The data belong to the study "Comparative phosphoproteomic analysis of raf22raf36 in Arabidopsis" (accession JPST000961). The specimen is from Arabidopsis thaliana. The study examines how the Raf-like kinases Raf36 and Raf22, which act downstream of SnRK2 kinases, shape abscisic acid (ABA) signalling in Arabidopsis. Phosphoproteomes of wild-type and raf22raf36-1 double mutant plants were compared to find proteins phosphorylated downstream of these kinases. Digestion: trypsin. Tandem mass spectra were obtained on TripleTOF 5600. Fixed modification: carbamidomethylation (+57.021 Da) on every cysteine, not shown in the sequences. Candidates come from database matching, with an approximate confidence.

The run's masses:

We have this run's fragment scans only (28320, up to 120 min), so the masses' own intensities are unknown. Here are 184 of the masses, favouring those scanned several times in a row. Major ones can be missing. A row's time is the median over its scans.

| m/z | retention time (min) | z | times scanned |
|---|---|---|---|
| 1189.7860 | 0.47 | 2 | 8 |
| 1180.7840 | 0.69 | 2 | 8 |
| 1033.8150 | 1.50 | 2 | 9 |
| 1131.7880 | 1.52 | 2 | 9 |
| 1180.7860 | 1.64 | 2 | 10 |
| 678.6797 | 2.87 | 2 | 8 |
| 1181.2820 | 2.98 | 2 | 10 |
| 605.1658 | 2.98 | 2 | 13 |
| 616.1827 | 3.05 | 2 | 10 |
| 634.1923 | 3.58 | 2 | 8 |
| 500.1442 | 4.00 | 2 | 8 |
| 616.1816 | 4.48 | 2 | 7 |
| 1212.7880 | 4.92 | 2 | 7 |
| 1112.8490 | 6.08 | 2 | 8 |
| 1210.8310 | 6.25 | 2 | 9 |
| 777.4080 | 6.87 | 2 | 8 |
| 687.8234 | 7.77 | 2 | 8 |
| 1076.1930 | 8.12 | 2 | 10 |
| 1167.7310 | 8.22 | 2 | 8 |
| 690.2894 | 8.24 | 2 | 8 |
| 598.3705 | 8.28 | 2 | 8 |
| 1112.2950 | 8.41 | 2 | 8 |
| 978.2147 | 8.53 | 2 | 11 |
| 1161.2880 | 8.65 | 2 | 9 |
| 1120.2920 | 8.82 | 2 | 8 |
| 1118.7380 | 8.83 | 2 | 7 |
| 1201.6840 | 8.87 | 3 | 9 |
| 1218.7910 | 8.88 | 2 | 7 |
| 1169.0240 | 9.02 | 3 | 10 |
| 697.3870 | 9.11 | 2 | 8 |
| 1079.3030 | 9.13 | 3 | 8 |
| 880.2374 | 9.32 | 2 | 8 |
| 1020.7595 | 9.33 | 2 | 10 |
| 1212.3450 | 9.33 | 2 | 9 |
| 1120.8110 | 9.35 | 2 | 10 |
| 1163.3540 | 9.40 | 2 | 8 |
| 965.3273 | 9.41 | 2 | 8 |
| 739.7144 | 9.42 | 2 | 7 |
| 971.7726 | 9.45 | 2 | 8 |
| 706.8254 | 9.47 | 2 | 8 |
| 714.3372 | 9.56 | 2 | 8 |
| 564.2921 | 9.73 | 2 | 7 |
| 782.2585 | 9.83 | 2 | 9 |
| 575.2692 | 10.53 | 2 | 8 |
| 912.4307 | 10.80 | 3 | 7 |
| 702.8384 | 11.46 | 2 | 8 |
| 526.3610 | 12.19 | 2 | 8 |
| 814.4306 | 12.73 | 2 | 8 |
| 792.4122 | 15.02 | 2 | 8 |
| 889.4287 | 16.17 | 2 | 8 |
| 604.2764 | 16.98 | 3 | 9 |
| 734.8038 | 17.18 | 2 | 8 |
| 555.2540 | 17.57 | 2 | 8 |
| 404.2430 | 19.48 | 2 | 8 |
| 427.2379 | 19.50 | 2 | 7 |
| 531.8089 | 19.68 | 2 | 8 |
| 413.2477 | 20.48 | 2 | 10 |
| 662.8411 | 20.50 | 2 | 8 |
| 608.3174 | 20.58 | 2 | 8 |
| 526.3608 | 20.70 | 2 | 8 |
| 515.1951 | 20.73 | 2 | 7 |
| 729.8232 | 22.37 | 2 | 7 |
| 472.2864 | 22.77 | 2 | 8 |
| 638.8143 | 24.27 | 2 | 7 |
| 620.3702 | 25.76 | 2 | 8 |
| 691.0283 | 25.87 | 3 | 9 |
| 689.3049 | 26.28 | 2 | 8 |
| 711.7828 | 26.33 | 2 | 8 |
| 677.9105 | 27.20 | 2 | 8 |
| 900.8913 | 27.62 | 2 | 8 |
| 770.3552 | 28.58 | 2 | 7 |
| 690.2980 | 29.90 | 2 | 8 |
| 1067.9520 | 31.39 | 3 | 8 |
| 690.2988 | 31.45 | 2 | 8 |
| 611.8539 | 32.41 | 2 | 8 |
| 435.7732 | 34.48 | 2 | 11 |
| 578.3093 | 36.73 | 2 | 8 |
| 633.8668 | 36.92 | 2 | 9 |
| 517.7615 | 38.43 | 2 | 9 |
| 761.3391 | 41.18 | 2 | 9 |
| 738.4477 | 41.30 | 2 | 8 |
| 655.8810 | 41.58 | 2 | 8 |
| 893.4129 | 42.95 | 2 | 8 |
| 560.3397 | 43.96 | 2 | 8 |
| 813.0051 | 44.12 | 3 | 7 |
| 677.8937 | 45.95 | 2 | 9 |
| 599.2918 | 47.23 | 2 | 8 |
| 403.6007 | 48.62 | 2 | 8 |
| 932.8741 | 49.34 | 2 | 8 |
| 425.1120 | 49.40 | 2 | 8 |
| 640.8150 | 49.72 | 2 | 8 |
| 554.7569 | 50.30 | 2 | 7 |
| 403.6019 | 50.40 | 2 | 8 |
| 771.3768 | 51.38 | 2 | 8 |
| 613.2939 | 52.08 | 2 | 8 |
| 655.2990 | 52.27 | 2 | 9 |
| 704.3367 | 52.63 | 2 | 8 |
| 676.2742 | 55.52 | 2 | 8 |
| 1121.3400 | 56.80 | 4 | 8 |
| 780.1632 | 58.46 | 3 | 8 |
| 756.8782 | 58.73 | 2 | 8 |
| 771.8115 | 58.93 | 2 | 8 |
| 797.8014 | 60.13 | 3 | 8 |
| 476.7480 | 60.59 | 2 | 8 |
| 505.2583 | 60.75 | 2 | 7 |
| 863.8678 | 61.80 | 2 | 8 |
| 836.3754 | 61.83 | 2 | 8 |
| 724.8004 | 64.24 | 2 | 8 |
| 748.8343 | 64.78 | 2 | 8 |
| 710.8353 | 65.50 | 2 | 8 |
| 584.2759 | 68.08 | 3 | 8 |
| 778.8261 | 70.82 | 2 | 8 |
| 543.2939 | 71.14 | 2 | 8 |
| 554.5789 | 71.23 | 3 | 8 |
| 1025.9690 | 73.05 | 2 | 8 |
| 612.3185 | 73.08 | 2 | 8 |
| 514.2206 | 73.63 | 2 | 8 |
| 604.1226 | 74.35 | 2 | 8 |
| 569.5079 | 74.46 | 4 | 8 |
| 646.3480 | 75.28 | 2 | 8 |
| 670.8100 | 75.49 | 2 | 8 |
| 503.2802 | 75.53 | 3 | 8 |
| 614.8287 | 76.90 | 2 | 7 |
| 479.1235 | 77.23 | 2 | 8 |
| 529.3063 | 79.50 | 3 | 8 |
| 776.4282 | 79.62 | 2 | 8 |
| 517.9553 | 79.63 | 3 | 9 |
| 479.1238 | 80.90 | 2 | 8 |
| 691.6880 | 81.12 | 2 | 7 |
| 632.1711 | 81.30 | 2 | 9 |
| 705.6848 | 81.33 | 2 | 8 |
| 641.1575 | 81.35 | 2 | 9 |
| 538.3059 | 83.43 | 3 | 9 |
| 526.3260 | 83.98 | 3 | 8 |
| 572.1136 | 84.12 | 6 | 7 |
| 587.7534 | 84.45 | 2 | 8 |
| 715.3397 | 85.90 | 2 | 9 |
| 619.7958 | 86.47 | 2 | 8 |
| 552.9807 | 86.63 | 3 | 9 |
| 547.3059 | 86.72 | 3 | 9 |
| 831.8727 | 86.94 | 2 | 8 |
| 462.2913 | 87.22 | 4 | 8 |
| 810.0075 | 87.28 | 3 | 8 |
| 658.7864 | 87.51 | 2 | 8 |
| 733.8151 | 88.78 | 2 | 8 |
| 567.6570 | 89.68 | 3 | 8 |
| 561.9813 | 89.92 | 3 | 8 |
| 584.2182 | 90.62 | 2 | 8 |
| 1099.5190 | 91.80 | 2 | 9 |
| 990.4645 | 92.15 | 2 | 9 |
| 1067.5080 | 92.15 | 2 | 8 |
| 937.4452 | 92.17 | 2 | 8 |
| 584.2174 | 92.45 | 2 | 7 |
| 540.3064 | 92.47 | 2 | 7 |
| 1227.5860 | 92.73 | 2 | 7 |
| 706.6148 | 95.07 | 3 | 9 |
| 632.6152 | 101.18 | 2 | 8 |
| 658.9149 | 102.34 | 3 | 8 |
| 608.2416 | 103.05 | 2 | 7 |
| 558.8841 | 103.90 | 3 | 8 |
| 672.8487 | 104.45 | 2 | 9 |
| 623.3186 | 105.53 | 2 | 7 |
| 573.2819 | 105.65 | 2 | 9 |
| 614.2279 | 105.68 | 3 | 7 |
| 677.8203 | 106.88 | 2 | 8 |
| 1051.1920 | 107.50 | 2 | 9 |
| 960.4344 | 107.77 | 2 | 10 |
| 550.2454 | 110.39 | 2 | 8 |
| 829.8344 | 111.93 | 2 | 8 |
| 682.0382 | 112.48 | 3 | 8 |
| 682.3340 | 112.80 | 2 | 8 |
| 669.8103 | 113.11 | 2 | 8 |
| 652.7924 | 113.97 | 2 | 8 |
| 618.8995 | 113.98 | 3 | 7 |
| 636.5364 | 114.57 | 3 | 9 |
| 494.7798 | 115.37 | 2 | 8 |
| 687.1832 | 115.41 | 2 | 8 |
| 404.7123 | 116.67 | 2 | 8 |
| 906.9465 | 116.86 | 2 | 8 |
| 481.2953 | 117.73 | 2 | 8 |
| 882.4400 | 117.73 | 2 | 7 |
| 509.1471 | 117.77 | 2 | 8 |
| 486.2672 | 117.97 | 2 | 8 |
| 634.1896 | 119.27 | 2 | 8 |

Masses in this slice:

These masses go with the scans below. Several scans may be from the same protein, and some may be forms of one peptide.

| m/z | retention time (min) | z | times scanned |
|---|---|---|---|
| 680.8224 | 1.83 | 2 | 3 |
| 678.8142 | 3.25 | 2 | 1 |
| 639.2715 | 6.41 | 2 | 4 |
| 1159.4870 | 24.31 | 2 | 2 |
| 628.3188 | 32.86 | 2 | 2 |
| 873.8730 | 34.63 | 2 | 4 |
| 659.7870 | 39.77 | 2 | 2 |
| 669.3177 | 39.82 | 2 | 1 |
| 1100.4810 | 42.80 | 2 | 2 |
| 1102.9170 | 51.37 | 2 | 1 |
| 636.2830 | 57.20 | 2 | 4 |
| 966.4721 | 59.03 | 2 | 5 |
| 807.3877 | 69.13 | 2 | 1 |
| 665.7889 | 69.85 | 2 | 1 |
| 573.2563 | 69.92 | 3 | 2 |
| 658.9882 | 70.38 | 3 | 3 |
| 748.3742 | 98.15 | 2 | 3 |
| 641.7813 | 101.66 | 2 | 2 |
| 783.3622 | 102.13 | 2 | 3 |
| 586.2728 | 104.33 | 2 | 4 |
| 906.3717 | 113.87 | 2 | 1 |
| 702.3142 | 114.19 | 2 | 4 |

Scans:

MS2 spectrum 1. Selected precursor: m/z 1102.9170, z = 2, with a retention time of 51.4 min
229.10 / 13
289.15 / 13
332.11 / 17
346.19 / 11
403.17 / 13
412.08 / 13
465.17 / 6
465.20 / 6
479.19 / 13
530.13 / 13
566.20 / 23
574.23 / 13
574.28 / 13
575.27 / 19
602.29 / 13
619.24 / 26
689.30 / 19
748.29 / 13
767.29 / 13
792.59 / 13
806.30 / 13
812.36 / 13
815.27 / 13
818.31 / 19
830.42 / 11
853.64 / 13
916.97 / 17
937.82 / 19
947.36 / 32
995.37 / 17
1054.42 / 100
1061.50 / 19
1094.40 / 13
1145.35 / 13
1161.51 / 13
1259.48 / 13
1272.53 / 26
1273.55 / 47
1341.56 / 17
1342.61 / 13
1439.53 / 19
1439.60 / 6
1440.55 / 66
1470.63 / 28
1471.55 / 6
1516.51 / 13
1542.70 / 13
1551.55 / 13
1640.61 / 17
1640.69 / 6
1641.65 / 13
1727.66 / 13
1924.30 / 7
Candidate sequences:
  DTDFSAES(+79.97)PDLEEDGGGGGGGR, probability 90%
Peak assignments: 332.11 [b(3)]; 346.19 [y(4)]; 566.20 [b(5)]; 619.24 [b(6)-H2O]; 689.30 [y(9)]; 748.29 [b(7)-H2O]; 947.36 [y(11)]; 1094.40 [parent-NH3++]; 1145.35 [b(10)]; 1272.53 [y(14)]; 1341.56 [y(15)-H3PO4]; 1439.53 [y(15)]; 1470.63 [y(16)-H3PO4]; 1516.51 [b(13)]; 1551.55 [y(16)-NH3]

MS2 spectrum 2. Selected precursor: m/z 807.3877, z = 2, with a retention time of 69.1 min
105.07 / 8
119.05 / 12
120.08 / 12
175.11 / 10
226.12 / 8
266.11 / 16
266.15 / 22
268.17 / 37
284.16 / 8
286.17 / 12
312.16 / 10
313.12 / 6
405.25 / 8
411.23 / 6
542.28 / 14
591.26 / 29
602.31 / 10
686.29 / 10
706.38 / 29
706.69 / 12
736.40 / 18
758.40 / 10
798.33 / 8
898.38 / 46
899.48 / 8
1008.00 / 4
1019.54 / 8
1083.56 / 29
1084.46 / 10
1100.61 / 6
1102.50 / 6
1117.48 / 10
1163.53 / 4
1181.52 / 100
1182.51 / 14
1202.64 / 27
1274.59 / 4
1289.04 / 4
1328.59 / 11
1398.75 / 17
Candidate sequences:
  VSVFPSVPDM(+15.99)S(+79.97)PKK, probability 90%
Peak assignments: 120.08 [imm(F)]; 266.15 [PSV-H2O internal]; 268.17 [b(3)-H2O]; 284.16 [PSV internal]; 286.17 [b(3)]; 542.28 [y(10)-H3PO4++]; 591.26 [y(10)++]; 686.29 [y(5)]; 758.40 [parent-H3PO4++]; 898.38 [y(7)]; 899.48 [y(8)-H3PO4]; 1083.56 [y(10)-H3PO4]; 1084.46 [y(9)]; 1163.53 [y(10)-H2O]; 1181.52 [y(10)]; 1328.59 [y(11)]

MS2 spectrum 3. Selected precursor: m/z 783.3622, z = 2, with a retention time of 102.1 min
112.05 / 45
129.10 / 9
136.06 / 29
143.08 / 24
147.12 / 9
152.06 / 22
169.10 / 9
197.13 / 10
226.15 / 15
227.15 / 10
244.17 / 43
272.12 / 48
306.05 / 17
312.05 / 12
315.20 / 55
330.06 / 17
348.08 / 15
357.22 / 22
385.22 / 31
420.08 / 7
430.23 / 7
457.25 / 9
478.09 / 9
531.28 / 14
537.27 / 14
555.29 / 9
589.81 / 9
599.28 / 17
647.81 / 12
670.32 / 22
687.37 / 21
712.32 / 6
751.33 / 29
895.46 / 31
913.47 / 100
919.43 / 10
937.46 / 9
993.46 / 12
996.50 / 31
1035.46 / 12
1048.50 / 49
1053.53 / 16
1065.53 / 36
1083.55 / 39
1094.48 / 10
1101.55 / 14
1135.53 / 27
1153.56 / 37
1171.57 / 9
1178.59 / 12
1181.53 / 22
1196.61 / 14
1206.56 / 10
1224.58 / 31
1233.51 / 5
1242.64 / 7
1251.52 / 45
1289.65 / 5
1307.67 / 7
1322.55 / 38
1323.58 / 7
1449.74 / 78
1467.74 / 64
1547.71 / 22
Candidate sequences:
  AAEIST(+79.97)PERTDAPK, probability 99%
Peak assignments: 129.10 [y(1)-H2O]; 143.08 [b(2)]; 226.15 [y(2)-H2O]; 244.17 [y(2)]; 272.12 [b(3)]; 315.20 [y(3)]; 357.22 [a(4)]; 385.22 [b(4)]; 430.23 [y(4)]; 457.25 [y(8)++]; 531.28 [y(5)]; 555.29 [b(6)-H3PO4]; 599.28 [PERTD internal]; 647.81 [y(11)++]; 670.32 [PERTDA internal]; 687.37 [y(6)]; 712.32 [y(12)++]; 895.46 [y(8)-H2O]; 913.47 [y(8)]; 937.46 [b(9)-H3PO4]; 996.50 [y(9)-H3PO4]; 1035.46 [b(9)]; 1083.55 [y(10)-H3PO4]; 1094.48 [y(9)]; 1153.56 [b(11)-H3PO4]; 1181.53 [y(10)]; 1196.61 [y(11)-H3PO4]; 1224.58 [b(12)-H3PO4]; 1233.51 [b(11)-H2O]; 1251.52 [b(11)]; 1322.55 [b(12)]

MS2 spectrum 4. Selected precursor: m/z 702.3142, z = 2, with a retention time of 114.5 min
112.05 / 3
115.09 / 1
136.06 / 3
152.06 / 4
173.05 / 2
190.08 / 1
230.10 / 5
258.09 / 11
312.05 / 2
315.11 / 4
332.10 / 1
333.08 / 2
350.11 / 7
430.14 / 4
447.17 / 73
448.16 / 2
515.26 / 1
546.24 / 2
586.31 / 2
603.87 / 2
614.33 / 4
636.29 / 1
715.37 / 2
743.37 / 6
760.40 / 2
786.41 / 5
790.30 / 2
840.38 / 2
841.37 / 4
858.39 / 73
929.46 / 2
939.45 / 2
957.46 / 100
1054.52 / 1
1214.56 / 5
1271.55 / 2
Candidate sequences:
  RQETVEDVPCGN, probability 99%
Peak assignments: 173.05 [y(2)-NH3]; 190.08 [y(2)]; 230.10 [PC-CO internal]; 258.09 [PC internal]; 315.11 [PCG internal]; 333.08 [y(3)-NH3]; 350.11 [y(3)]; 430.14 [y(4)-NH3]; 447.17 [y(4)]; 515.26 [b(4)]; 546.24 [y(5)]; 614.33 [b(5)]; 636.29 [b(11)++]; 715.37 [a(6)]; 743.37 [b(6)]; 790.30 [y(7)]; 840.38 [b(7)-H2O]; 841.37 [b(7)-NH3]; 858.39 [b(7)]; 939.45 [b(8)-H2O]; 957.46 [b(8)]; 1054.52 [b(9)]; 1214.56 [b(10)]; 1271.55 [b(11)]

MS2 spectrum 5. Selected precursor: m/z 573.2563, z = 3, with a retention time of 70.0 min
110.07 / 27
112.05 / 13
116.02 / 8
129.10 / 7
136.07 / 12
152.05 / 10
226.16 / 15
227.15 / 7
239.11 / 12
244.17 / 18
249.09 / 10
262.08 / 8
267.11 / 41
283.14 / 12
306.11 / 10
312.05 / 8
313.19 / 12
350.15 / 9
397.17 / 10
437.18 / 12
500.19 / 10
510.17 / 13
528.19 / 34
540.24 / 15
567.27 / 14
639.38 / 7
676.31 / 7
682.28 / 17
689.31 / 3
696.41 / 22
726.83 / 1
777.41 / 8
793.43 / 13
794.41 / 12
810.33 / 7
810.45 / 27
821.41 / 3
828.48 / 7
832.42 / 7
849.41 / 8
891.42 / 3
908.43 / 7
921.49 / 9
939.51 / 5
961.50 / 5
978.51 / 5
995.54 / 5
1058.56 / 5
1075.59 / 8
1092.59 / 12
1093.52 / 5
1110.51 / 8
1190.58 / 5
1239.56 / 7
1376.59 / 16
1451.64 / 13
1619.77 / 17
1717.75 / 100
Candidate sequences:
  HETCPGQNGGIRS(+79.97)PK, probability 99%
Peak assignments: 110.07 [imm(H)]; 129.10 [y(1)-H2O]; 226.16 [y(2)-H2O]; 239.11 [a(2)]; 244.17 [y(2)]; 249.09 [b(2)-H2O]; 267.11 [b(2)]; 313.19 [y(3)-H3PO4]; 350.15 [b(3)-H2O]; 510.17 [b(4)-H2O]; 528.19 [b(4)]; 567.27 [y(4)]; 639.38 [y(6)-H3PO4]; 682.28 [b(6)]; 696.41 [y(7)-H3PO4]; 794.41 [y(7)]; 810.33 [b(7)]; 810.45 [y(8)-H3PO4]; 891.42 [y(8)-NH3]; 908.43 [y(8)]; 995.54 [y(10)-H3PO4]; 1092.59 [y(11)-H3PO4]; 1093.52 [y(10)]; 1190.58 [y(11)]; 1376.59 [b(13)-H3PO4]; 1451.64 [y(13)]; 1717.75 [parent]

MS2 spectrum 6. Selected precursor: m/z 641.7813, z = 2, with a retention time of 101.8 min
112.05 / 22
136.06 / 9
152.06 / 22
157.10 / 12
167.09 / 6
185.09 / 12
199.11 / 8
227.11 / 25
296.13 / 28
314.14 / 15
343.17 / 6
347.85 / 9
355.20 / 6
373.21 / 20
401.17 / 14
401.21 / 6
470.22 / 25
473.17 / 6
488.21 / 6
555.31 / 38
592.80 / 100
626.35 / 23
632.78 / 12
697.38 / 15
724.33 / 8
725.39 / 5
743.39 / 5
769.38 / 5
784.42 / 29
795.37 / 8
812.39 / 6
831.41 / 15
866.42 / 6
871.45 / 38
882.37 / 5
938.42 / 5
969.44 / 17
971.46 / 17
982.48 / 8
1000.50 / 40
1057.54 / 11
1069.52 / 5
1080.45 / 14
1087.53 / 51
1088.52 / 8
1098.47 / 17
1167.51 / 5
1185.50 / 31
Candidate sequences:
  PSESSAALS(+79.97)PEK, probability 99%
Peak assignments: 157.10 [a(2)]; 185.09 [b(2)]; 199.11 [PE-CO internal]; 227.11 [PE internal]; 296.13 [b(3)-H2O]; 314.14 [b(3)]; 355.20 [y(3)-H2O]; 373.21 [y(3)]; 401.17 [b(4)]; 488.21 [b(5)]; 555.31 [y(5)-H3PO4]; 592.80 [parent-H3PO4++]; 626.35 [y(6)-H3PO4]; 632.78 [parent-H2O++]; 697.38 [y(7)-H3PO4]; 724.33 [y(6)]; 784.42 [y(8)-H3PO4]; 795.37 [y(7)]; 812.39 [b(9)-H3PO4]; 871.45 [y(9)-H3PO4]; 969.44 [y(9)]; 1000.50 [y(10)-H3PO4]; 1080.45 [y(10)-H2O]; 1087.53 [y(11)-H3PO4]; 1098.47 [y(10)]; 1167.51 [y(11)-H2O]; 1185.50 [y(11)]

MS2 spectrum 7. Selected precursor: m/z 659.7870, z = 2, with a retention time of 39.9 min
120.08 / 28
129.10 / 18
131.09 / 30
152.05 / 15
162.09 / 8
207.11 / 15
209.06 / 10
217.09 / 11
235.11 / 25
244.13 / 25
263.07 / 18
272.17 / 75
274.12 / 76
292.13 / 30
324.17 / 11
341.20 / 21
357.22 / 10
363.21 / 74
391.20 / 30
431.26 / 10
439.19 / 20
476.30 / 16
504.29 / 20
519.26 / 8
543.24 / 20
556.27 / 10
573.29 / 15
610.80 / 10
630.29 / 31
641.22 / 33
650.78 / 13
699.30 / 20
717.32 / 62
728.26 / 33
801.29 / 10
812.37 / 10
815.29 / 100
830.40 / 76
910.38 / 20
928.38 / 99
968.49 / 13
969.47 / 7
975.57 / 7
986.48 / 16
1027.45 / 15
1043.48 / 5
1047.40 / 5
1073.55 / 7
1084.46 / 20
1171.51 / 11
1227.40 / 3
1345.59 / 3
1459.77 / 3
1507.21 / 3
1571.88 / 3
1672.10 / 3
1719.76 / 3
Candidate sequences:
  FSGVLSSSDS(+79.97)PR, probability 98%
Peak assignments: 120.08 [imm(F)]; 217.09 [b(2)-H2O]; 235.11 [b(2)]; 244.13 [SGV internal]; 272.17 [y(2)]; 274.12 [b(3)-H2O]; 292.13 [b(3)]; 341.20 [y(3)-H3PO4]; 357.22 [SGVL internal]; 391.20 [b(4)]; 504.29 [b(5)]; 610.80 [parent-H3PO4++]; 630.29 [y(6)-H3PO4]; 641.22 [y(5)]; 650.78 [parent-H2O++]; 717.32 [y(7)-H3PO4]; 728.26 [y(6)]; 815.29 [y(7)]; 830.40 [y(8)-H3PO4]; 910.38 [y(8)-H2O]; 928.38 [y(8)]; 986.48 [y(10)-H3PO4]; 1027.45 [y(9)]; 1047.40 [b(10)]; 1084.46 [y(10)]; 1171.51 [y(11)]

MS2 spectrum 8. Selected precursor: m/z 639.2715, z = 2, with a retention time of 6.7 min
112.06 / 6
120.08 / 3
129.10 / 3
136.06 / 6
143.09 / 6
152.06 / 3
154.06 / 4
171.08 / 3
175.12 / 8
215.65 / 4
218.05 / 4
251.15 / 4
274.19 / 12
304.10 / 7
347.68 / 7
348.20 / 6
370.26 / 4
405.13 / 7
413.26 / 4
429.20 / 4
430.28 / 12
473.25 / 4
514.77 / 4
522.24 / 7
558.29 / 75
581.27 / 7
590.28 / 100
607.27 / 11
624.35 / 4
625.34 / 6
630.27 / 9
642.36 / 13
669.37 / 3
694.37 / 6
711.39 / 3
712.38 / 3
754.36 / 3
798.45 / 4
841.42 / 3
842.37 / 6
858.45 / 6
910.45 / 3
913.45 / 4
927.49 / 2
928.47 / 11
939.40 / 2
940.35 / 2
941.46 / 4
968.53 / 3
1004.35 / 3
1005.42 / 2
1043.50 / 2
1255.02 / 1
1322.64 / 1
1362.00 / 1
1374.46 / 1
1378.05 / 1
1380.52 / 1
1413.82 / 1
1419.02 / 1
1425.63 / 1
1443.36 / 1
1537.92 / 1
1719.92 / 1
Candidate sequences:
  SM(+15.99)SFS(+79.97)PDRVR, probability 98%
Peak assignments: 120.08 [imm(F)]; 175.12 [y(1)]; 274.19 [y(2)]; 304.10 [b(3)-H2O]; 413.26 [y(3)-NH3]; 430.28 [y(3)]; 473.25 [y(8)-H3PO4++]; 522.24 [y(8)++]; 590.28 [parent-H3PO4++]; 607.27 [parent-CH4SO++]; 624.35 [y(5)-H2O]; 625.34 [y(5)-NH3]; 630.27 [parent-H2O++]; 642.36 [y(5)]; 711.39 [y(6)-H3PO4]; 858.45 [y(7)-H3PO4]; 939.40 [y(7)-NH3]; 940.35 [b(8)-CH4SO]; 1004.35 [b(8)]

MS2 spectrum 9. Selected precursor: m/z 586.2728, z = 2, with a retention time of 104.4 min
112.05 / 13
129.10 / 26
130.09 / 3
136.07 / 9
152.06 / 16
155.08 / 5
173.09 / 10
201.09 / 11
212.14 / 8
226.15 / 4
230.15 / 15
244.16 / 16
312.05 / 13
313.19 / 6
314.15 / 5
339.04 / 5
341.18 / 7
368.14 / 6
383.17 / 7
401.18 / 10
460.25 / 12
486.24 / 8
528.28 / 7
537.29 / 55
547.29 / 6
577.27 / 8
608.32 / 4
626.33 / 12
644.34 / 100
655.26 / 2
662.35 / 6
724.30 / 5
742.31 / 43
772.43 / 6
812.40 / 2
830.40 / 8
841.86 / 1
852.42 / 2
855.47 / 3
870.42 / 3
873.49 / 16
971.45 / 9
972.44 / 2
Candidate sequences:
  AETKPSFS(+79.97)PK, probability 99%
Peak assignments: 129.10 [y(1)-H2O]; 173.09 [a(2)]; 201.09 [b(2)]; 226.15 [y(2)-H2O]; 230.15 [TK internal]; 244.16 [y(2)]; 313.19 [y(3)-H3PO4]; 460.25 [y(4)-H3PO4]; 486.24 [y(8)++]; 537.29 [parent-H3PO4++]; 547.29 [y(5)-H3PO4]; 577.27 [parent-H2O++]; 644.34 [y(6)-H3PO4]; 724.30 [y(6)-H2O]; 742.31 [y(6)]; 772.43 [y(7)-H3PO4]; 830.40 [b(8)-H3PO4]; 870.42 [y(7)]; 873.49 [y(8)-H3PO4]; 971.45 [y(8)]

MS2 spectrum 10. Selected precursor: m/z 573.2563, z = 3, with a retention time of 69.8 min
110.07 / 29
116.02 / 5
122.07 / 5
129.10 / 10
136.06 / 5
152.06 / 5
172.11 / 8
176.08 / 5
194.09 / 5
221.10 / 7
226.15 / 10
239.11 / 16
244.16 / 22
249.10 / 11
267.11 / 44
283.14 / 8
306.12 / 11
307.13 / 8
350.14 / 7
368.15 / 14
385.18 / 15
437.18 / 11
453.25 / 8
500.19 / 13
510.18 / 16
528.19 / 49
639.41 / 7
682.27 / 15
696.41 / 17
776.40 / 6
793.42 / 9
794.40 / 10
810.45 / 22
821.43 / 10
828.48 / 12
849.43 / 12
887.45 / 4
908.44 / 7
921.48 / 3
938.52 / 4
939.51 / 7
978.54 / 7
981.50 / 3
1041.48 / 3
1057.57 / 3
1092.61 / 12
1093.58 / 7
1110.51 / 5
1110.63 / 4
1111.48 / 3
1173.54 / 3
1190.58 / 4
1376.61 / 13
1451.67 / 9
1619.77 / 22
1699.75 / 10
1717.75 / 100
The same precursor as scan 5 and at about the same time. The peaks in common include scan 5's b(2), b(4), b(6), y(2), y(7), y(8), y(11) and y(13).
Candidate sequences:
  HETCPGQNGGIRS(+79.97)PK, probability 99%
Peak assignments: 110.07 [imm(H)]; 129.10 [y(1)-H2O]; 239.11 [a(2)]; 244.16 [y(2)]; 249.10 [b(2)-H2O]; 267.11 [b(2)]; 350.14 [b(3)-H2O]; 368.15 [b(3)]; 500.19 [a(4)]; 510.18 [b(4)-H2O]; 528.19 [b(4)]; 639.41 [y(6)-H3PO4]; 682.27 [b(6)]; 696.41 [y(7)-H3PO4]; 794.40 [y(7)]; 810.45 [y(8)-H3PO4]; 908.44 [y(8)]; 938.52 [y(9)-H3PO4]; 1092.61 [y(11)-H3PO4]; 1173.54 [y(11)-NH3]; 1190.58 [y(11)]; 1376.61 [b(13)-H3PO4]; 1451.67 [y(13)]; 1717.75 [parent]

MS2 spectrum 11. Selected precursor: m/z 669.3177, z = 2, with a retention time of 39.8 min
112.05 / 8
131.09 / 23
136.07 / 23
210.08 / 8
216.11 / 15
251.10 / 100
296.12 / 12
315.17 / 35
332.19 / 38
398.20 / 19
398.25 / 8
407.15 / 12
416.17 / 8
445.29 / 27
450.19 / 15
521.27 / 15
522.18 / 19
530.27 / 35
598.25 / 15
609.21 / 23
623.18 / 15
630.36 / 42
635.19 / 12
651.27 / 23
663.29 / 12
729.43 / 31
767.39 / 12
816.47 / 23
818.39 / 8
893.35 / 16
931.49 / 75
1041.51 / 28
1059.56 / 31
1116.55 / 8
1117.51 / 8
Candidate sequences:
  DYQDSVNALQGK, probability 99%
Peak assignments: 251.10 [a(2)]; 315.17 [y(3)-NH3]; 332.19 [y(3)]; 407.15 [b(3)]; 416.17 [DSVN internal]; 521.27 [y(10)-H2O++]; 522.18 [b(4)]; 530.27 [y(10)++]; 609.21 [b(5)]; 630.36 [y(6)]; 729.43 [y(7)]; 816.47 [y(8)]; 893.35 [b(8)]; 931.49 [y(9)]; 1059.56 [y(10)]

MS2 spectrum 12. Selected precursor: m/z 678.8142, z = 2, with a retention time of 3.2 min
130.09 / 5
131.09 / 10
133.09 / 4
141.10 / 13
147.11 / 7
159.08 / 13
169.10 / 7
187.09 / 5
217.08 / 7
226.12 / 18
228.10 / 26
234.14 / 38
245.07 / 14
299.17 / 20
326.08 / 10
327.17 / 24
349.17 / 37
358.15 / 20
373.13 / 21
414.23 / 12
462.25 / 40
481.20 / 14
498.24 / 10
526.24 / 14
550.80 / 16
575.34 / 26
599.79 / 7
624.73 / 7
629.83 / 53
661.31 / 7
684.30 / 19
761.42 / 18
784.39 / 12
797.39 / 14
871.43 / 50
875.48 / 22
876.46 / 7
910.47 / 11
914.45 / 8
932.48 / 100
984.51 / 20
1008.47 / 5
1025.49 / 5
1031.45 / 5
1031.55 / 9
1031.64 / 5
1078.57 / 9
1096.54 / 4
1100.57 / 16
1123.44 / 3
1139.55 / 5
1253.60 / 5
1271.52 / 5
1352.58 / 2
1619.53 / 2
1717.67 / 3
Candidate sequences:
  SAS(+79.97)VGNWILDSK, probability 99%
Peak assignments: 147.11 [y(1)]; 159.08 [b(2)]; 228.10 [b(3)-H3PO4]; 234.14 [y(2)]; 326.08 [b(3)]; 327.17 [b(4)-H3PO4]; 349.17 [y(3)]; 358.15 [GNW internal]; 462.25 [y(4)]; 498.24 [b(6)-H3PO4]; 550.80 [y(10)-H3PO4++]; 575.34 [y(5)]; 629.83 [parent-H3PO4++]; 684.30 [b(7)-H3PO4]; 761.42 [y(6)]; 797.39 [b(8)-H3PO4]; 875.48 [y(7)]; 910.47 [b(9)-H3PO4]; 932.48 [y(8)]; 1008.47 [b(9)]; 1025.49 [b(10)-H3PO4]; 1031.55 [y(9)]; 1100.57 [y(10)-H3PO4]

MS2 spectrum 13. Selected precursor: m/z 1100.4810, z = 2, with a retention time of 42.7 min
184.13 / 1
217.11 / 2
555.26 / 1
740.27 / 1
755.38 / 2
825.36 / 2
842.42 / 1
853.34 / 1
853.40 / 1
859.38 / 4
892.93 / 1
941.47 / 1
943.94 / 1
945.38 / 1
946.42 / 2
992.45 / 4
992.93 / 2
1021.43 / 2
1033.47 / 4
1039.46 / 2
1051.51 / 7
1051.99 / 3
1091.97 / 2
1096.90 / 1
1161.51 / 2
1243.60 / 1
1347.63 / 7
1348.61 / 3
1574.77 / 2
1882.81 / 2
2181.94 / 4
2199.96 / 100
Candidate sequences:
  TVGS(+79.97)SNNISVQSSPSHGYTPT, probability 35%
  TVGSS(+79.97)NNISVQSSPSHGYTPT, probability 35%
  T(+79.97)VGSSNNISVQSSPSHGYTPT, probability 20%
Peak assignments, taking the likeliest candidate: 217.11 [y(2)]; 740.27 [b(7)]; 755.38 [b(8)-H3PO4]; 825.36 [a(8)]; 842.42 [b(9)-H3PO4]; 853.34 [b(8)]; 859.38 [y(8)]; 892.93 [b(18)-H3PO4++]; 941.47 [b(10)-H3PO4]; 946.42 [y(9)]; 992.45 [b(19)++]; 1021.43 [b(10)-H2O]; 1033.47 [y(10)]; 1039.46 [b(10)]; 1051.51 [parent-H3PO4++]; 1091.97 [parent-NH3++]; 1161.51 [y(11)]; 1243.60 [b(13)-H3PO4]; 1347.63 [y(13)]; 1574.77 [y(15)]; 1882.81 [b(18)]; 2199.96 [parent]

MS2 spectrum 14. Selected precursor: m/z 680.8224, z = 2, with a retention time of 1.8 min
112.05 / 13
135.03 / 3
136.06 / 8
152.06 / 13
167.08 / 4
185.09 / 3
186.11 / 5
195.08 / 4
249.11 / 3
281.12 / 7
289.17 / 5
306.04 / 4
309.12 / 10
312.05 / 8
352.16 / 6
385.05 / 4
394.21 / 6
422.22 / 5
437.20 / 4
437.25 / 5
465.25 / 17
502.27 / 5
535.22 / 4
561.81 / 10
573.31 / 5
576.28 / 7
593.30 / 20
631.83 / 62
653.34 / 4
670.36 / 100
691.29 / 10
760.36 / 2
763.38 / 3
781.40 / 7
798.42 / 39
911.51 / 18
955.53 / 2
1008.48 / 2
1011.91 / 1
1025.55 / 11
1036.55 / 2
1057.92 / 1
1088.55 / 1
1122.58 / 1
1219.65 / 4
Candidate sequences:
  AS(+79.97)PNIQPANVNR, probability 99%
Peak assignments: 352.16 [b(4)-H3PO4]; 465.25 [b(5)-H3PO4]; 502.27 [y(4)]; 561.81 [y(10)++]; 573.31 [y(5)]; 593.30 [b(6)-H3PO4]; 631.83 [parent-H3PO4++]; 653.34 [y(6)-NH3]; 670.36 [y(6)]; 691.29 [b(6)]; 781.40 [y(7)-NH3]; 798.42 [y(7)]; 911.51 [y(8)]; 1025.55 [y(9)]; 1088.55 [b(11)-H3PO4]

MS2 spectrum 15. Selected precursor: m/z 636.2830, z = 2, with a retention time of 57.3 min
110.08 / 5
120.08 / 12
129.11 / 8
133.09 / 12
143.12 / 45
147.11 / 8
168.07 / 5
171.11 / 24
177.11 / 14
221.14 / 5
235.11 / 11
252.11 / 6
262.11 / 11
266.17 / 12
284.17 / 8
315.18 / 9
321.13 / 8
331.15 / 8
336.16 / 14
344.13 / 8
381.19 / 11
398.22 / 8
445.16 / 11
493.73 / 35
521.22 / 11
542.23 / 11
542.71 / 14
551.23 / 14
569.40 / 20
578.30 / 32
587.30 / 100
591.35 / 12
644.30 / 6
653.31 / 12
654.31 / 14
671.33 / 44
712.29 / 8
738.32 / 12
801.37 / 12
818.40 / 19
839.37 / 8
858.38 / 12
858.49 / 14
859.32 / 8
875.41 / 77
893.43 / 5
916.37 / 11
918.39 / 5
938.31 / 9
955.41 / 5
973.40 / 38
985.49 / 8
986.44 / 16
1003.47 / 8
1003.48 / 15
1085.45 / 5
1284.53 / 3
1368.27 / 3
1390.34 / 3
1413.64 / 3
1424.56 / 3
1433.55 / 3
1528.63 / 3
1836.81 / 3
Candidate sequences:
  GIQGFGS(+79.97)FNHK, probability 99%
Peak assignments: 120.08 [imm(F)]; 143.12 [a(2)]; 147.11 [y(1)]; 171.11 [b(2)]; 284.17 [y(2)]; 381.19 [y(3)-NH3]; 398.22 [y(3)]; 542.23 [y(9)-H2O++]; 542.71 [y(9)-NH3++]; 551.23 [y(9)++]; 587.30 [parent-H3PO4++]; 671.33 [y(6)-H3PO4]; 712.29 [y(5)]; 818.40 [y(7)-H3PO4]; 875.41 [y(8)-H3PO4]; 916.37 [y(7)]; 973.40 [y(8)]; 1003.48 [y(9)-H3PO4]

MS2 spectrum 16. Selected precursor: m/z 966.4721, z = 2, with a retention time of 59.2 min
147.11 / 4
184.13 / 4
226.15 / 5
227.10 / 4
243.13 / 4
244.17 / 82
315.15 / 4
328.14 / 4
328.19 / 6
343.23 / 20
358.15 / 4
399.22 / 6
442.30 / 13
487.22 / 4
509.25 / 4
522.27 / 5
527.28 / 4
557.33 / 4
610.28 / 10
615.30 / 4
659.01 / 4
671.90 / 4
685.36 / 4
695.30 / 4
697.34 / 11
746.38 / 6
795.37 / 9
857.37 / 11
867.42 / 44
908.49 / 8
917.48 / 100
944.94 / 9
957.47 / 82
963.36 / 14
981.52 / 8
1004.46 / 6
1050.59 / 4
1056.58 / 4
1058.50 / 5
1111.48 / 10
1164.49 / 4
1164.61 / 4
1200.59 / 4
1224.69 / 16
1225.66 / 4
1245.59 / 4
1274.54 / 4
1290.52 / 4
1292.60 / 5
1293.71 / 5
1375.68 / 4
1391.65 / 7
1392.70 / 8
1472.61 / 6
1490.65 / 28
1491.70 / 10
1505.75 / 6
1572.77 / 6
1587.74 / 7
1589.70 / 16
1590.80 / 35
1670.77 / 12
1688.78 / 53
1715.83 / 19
Candidate sequences:
  TPEVNS(+79.97)PAKEEIDVVPK, probability 85%
  T(+79.97)PEVNSPAKEEIDVVPK, probability 10%
Peak assignments, taking the likeliest candidate: 147.11 [y(1)]; 243.13 [EI internal]; 244.17 [y(2)]; 328.19 [IDV internal]; 343.23 [y(3)]; 442.30 [y(4)]; 557.33 [y(5)]; 610.28 [b(6)-H3PO4]; 746.38 [b(14)-H3PO4++]; 795.37 [b(14)++]; 867.42 [y(15)++]; 917.48 [parent-H3PO4++]; 957.47 [parent-H2O++]; 1004.46 [b(9)]; 1056.58 [y(9)]; 1224.69 [y(11)]; 1293.71 [y(12)-H3PO4]; 1472.61 [b(13)-H2O]; 1490.65 [b(13)]; 1505.75 [y(13)]; 1587.74 [y(14)-NH3]; 1589.70 [b(14)]; 1590.80 [b(15)-H3PO4]; 1670.77 [b(15)-H2O]; 1688.78 [b(15)]; 1715.83 [y(15)-H2O]

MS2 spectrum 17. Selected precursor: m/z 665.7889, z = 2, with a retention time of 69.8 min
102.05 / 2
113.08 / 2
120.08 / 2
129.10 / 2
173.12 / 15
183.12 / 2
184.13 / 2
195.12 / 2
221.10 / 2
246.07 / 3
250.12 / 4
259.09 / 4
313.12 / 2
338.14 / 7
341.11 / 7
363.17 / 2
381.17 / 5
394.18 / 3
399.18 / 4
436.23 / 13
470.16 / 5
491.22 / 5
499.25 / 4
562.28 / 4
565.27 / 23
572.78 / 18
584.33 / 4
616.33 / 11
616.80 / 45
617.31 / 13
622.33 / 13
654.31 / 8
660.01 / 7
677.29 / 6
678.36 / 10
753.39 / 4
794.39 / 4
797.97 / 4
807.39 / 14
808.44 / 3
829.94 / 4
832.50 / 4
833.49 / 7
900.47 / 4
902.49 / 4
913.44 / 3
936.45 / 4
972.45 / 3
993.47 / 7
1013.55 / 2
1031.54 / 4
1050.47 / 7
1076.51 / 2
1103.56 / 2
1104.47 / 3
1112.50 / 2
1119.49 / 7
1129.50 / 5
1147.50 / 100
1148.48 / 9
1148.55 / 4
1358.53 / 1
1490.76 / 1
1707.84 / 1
Candidate sequences:
  IS(+79.97)GGEELEGGFR, probability 99%
Peak assignments: 102.05 [imm(E)]; 120.08 [imm(F)]; 436.23 [y(4)]; 565.27 [y(5)]; 616.80 [parent-H3PO4++]; 678.36 [y(6)]; 807.39 [y(7)]; 936.45 [y(8)]; 993.47 [y(9)]; 1050.47 [y(10)]; 1119.49 [y(11)-H3PO4]

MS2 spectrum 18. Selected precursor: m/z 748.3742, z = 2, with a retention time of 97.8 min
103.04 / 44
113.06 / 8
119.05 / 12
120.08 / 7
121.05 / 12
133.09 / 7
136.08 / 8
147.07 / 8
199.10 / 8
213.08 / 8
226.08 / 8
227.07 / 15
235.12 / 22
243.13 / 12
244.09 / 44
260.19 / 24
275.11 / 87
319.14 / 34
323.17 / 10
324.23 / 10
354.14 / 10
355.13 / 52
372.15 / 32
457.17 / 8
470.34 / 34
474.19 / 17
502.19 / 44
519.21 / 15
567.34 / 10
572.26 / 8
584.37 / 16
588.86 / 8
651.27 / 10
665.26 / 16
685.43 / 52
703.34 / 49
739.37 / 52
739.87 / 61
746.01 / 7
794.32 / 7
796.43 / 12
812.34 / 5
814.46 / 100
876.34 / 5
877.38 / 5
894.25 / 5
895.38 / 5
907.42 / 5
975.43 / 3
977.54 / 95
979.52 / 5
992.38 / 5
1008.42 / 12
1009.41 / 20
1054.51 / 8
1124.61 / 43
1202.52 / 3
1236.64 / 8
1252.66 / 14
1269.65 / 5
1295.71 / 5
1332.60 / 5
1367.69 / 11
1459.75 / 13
Candidate sequences:
  QDQFYETNPLLK, probability 99%
Peak assignments: 120.08 [imm(F)]; 136.08 [imm(Y)]; 226.08 [b(2)-H2O]; 227.07 [b(2)-NH3]; 244.09 [b(2)]; 260.19 [y(2)]; 354.14 [b(3)-H2O]; 355.13 [b(3)-NH3]; 372.15 [b(3)]; 470.34 [y(4)]; 502.19 [b(4)-NH3]; 519.21 [b(4)]; 567.34 [y(5)-NH3]; 584.37 [y(5)]; 665.26 [b(5)-NH3]; 685.43 [y(6)]; 739.37 [parent-H2O++]; 739.87 [parent-NH3++]; 814.46 [y(7)]; 977.54 [y(8)]; 1008.42 [b(8)-H2O]; 1124.61 [y(9)]; 1252.66 [y(10)]; 1332.60 [b(11)-NH3]; 1367.69 [y(11)]

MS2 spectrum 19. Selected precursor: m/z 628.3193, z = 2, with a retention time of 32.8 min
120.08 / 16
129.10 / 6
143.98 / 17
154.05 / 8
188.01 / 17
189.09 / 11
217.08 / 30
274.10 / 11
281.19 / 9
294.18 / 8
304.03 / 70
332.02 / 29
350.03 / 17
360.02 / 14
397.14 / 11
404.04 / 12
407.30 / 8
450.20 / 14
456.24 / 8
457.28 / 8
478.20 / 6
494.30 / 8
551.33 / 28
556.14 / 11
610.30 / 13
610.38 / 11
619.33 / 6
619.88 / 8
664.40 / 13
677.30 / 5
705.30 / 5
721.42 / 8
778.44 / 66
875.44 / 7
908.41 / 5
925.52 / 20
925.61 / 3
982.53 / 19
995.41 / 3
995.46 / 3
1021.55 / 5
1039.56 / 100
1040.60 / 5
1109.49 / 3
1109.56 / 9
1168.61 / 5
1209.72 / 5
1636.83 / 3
Candidate sequences:
  SEGGFGGLGSLFK, probability 99%
Peak assignments: 120.08 [imm(F)]; 129.10 [y(1)-H2O]; 189.09 [a(2)]; 217.08 [b(2)]; 274.10 [b(3)]; 294.18 [y(2)]; 494.30 [y(4)]; 551.33 [y(5)]; 664.40 [y(6)]; 721.42 [y(7)]; 778.44 [y(8)]; 925.52 [y(9)]; 982.53 [y(10)]; 1021.55 [y(11)-H2O]; 1039.56 [y(11)]; 1168.61 [y(12)]

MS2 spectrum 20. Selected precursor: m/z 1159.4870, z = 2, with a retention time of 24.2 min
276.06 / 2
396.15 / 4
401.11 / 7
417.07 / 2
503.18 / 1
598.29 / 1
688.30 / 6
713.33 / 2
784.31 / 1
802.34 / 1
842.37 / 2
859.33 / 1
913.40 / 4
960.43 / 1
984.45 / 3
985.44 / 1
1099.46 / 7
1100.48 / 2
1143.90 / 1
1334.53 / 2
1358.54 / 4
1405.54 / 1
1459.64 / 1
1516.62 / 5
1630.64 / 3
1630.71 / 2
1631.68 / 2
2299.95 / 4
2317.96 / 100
Candidate sequences:
  GEICDINGTCVDAAEDEFFR, probability 99%
Peak assignments: 598.29 [y(4)]; 688.30 [b(6)]; 713.33 [y(5)]; 802.34 [b(7)]; 842.37 [y(6)]; 913.40 [y(7)]; 960.43 [b(9)]; 984.45 [y(8)]; 1099.46 [y(9)]; 1334.53 [b(12)]; 1459.64 [y(12)]; 1516.62 [y(13)]; 1630.71 [y(14)]; 2317.96 [parent]

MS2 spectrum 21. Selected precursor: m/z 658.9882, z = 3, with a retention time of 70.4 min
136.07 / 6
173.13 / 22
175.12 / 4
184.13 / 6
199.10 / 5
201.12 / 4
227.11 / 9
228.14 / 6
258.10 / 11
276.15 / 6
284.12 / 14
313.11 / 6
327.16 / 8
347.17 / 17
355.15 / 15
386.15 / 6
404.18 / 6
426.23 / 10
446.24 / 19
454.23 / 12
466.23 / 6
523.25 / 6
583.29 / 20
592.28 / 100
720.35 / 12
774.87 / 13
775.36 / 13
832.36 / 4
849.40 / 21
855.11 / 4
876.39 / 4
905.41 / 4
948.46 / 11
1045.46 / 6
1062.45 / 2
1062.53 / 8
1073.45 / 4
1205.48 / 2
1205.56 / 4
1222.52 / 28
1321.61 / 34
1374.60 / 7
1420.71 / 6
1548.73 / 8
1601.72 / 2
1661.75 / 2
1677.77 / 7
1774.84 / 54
Candidate sequences:
  SIPEGAVVCNVEHHVGDR, probability 99%
Peak assignments: 173.13 [a(2)]; 175.12 [y(1)]; 201.12 [b(2)]; 347.17 [y(3)]; 446.24 [y(4)]; 454.23 [PEGAV internal]; 466.23 [b(5)-H2O]; 523.25 [y(9)-NH3++]; 583.29 [y(5)]; 592.28 [y(16)+++]; 720.35 [y(6)]; 774.87 [y(14)++]; 832.36 [y(7)-NH3]; 849.40 [y(7)]; 948.46 [y(8)]; 1062.53 [y(9)]; 1222.52 [y(10)]; 1321.61 [y(11)]; 1548.73 [y(14)]; 1677.77 [y(15)]; 1774.84 [y(16)]

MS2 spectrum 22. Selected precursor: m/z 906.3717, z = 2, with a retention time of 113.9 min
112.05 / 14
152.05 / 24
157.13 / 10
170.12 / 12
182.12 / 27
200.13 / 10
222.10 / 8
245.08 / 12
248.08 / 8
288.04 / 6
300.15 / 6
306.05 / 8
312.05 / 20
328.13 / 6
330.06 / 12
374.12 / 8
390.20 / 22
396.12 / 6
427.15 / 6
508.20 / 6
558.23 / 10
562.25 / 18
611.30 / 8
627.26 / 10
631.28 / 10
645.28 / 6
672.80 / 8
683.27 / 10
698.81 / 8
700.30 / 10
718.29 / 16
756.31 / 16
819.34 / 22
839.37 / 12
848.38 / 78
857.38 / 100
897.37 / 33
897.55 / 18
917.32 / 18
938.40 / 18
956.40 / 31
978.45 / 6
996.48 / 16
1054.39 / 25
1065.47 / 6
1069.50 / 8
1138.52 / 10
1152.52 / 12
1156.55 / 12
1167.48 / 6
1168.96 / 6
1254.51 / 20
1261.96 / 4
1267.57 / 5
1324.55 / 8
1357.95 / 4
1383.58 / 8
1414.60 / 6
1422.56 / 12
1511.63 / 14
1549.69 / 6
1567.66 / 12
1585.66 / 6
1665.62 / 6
Candidate sequences:
  AIDEESLHTSS(+79.97)GDNEK, probability 95%
Peak assignments: 157.13 [a(2)]; 245.08 [DE internal]; 300.15 [b(3)]; 374.12 [DEE internal]; 390.20 [y(3)]; 558.23 [b(5)]; 562.25 [y(5)]; 627.26 [b(6)-H2O]; 631.28 [y(6)-H3PO4]; 645.28 [b(6)]; 683.27 [y(12)-H2O++]; 718.29 [y(7)-H3PO4]; 819.34 [y(8)-H3PO4]; 857.38 [parent-H3PO4++]; 897.37 [parent-H2O++]; 917.32 [y(8)]; 956.40 [y(9)-H3PO4]; 978.45 [b(9)-H2O]; 996.48 [b(9)]; 1054.39 [y(9)]; 1065.47 [b(10)-H2O]; 1069.50 [y(10)-H3PO4]; 1152.52 [b(11)-H3PO4]; 1167.48 [y(10)]; 1254.51 [y(11)]; 1324.55 [b(13)-H3PO4]; 1383.58 [y(12)]; 1414.60 [y(13)-H3PO4]; 1422.56 [b(13)]; 1567.66 [b(15)-H3PO4]; 1665.62 [b(15)]

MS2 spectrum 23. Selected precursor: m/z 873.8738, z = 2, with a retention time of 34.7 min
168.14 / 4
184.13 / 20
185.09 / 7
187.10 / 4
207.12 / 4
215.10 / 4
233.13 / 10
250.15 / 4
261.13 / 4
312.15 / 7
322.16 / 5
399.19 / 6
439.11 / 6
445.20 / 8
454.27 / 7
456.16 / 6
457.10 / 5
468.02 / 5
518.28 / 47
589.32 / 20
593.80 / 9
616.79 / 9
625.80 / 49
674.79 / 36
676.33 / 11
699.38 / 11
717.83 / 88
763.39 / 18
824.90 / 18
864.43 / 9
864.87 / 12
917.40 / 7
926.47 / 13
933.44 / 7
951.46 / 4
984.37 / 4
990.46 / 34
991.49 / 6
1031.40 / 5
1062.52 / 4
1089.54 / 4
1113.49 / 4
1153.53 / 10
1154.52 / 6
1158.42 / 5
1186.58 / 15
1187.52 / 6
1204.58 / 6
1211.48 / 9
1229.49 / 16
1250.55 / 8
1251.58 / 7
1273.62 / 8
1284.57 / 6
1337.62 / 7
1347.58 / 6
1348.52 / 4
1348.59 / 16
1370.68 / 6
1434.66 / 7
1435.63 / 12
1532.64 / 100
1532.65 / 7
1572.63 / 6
Candidate sequences:
  DVPSPYGS(+79.97)TSSAPVM(+15.99)R, probability 98%
Peak assignments: 185.09 [PS internal]; 187.10 [a(2)]; 215.10 [b(2)]; 233.13 [PY-CO internal]; 261.13 [PY internal]; 312.15 [b(3)]; 322.16 [y(2)]; 399.19 [b(4)]; 518.28 [y(4)]; 589.32 [y(5)]; 625.80 [y(12)-H3PO4++]; 674.79 [y(12)++]; 676.33 [y(6)]; 699.38 [y(7)-CH4SO]; 717.83 [y(14)-H3PO4++]; 763.39 [y(7)]; 824.90 [parent-H3PO4++]; 864.43 [y(8)]; 864.87 [parent-H2O++]; 933.44 [y(9)-H3PO4]; 984.37 [b(9)]; 990.46 [y(10)-H3PO4]; 1153.53 [y(11)-H3PO4]; 1158.42 [b(11)]; 1211.48 [b(12)-H2O]; 1229.49 [b(12)]; 1284.57 [y(12)-CH4SO]; 1337.62 [y(13)-H3PO4]; 1434.66 [y(14)-H3PO4]; 1532.65 [y(14)]; 1572.63 [b(15)]

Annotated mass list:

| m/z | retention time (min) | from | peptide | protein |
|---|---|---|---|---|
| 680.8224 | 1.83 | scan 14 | AS(+79.97)PNIQPANVNR | KIN14A |
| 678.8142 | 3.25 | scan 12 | SAS(+79.97)VGNWILDSK | Protein kinase superfamily protein (F4JMF4) |
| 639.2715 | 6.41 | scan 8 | SM(+15.99)SFS(+79.97)PDRVR | VLN4 |
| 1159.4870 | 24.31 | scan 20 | GEICDINGTCVDAAEDEFFR | ATPC1 |
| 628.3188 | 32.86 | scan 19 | SEGGFGGLGSLFK | F13I12.120 |
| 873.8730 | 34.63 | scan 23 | DVPSPYGS(+79.97)TSSAPVM(+15.99)R | AT4g05150/C17L7_70 (Q940N7) |
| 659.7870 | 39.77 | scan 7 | FSGVLSSSDS(+79.97)PR | ATG13A |
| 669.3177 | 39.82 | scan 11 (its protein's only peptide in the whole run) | DYQDSVNALQGK | TSA1 (rests on one peptide) |
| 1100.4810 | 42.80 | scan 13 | TVGS(+79.97)SNNISVQSSPSHGYTPT (site uncertain) | hypothetical protein (A0A384LLQ1) |
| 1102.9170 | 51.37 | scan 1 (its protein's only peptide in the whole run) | DTDFSAES(+79.97)PDLEEDGGGGGGGR | At5g28040 (rests on one peptide) |
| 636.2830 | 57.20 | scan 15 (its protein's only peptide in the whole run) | GIQGFGS(+79.97)FNHK | ENTH domain-containing protein (A0A5S9XIC9) (rests on one peptide) |
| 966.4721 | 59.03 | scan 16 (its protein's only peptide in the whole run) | TPEVNS(+79.97)PAKEEIDVVPK (site uncertain) | DEK2 (rests on one peptide) |
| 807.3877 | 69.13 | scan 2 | VSVFPSVPDM(+15.99)S(+79.97)PKK | RBR1 |
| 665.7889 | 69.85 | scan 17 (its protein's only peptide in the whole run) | IS(+79.97)GGEELEGGFR | SAM domain-containing protein (A0A178VKI3) (rests on one peptide) |
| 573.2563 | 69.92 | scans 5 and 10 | HETCPGQNGGIRS(+79.97)PK | RBR1 |
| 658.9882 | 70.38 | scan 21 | SIPEGAVVCNVEHHVGDR | RPL8A |
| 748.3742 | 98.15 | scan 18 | QDQFYETNPLLK | F13I12.120 |
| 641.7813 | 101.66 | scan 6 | PSESSAALS(+79.97)PEK | Neurofilament protein-like protein (F4J9K9) |
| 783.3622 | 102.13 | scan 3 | AAEIST(+79.97)PERTDAPK | PDS5C |
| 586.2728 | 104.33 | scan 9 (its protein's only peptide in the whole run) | AETKPSFS(+79.97)PK | TDX (rests on one peptide) |
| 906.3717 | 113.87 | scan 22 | AIDEESLHTSS(+79.97)GDNEK | PDS5C |
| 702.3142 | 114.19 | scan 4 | RQETVEDVPCGN | LOS1 |

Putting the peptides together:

- Scans 2, 5 and 10: 2 peptides of Retinoblastoma-related protein 1 (RBR1, Q9LKZ3). These scans cover residues 653-667 and 888-901 of its 1013 residues.
- Scans 3 and 22: 2 peptides of Sister chromatid cohesion protein PDS5 homolog C (PDS5C, Q8GUP3). These scans cover residues 284-297 and 549-564 of its 873 residues.
- Scans 18 and 19: 2 peptides of Thylakoid soluble phosphoprotein (F13I12.120, Q9SD66). These scans cover residues 45-56 and 87-99 of its 100 residues.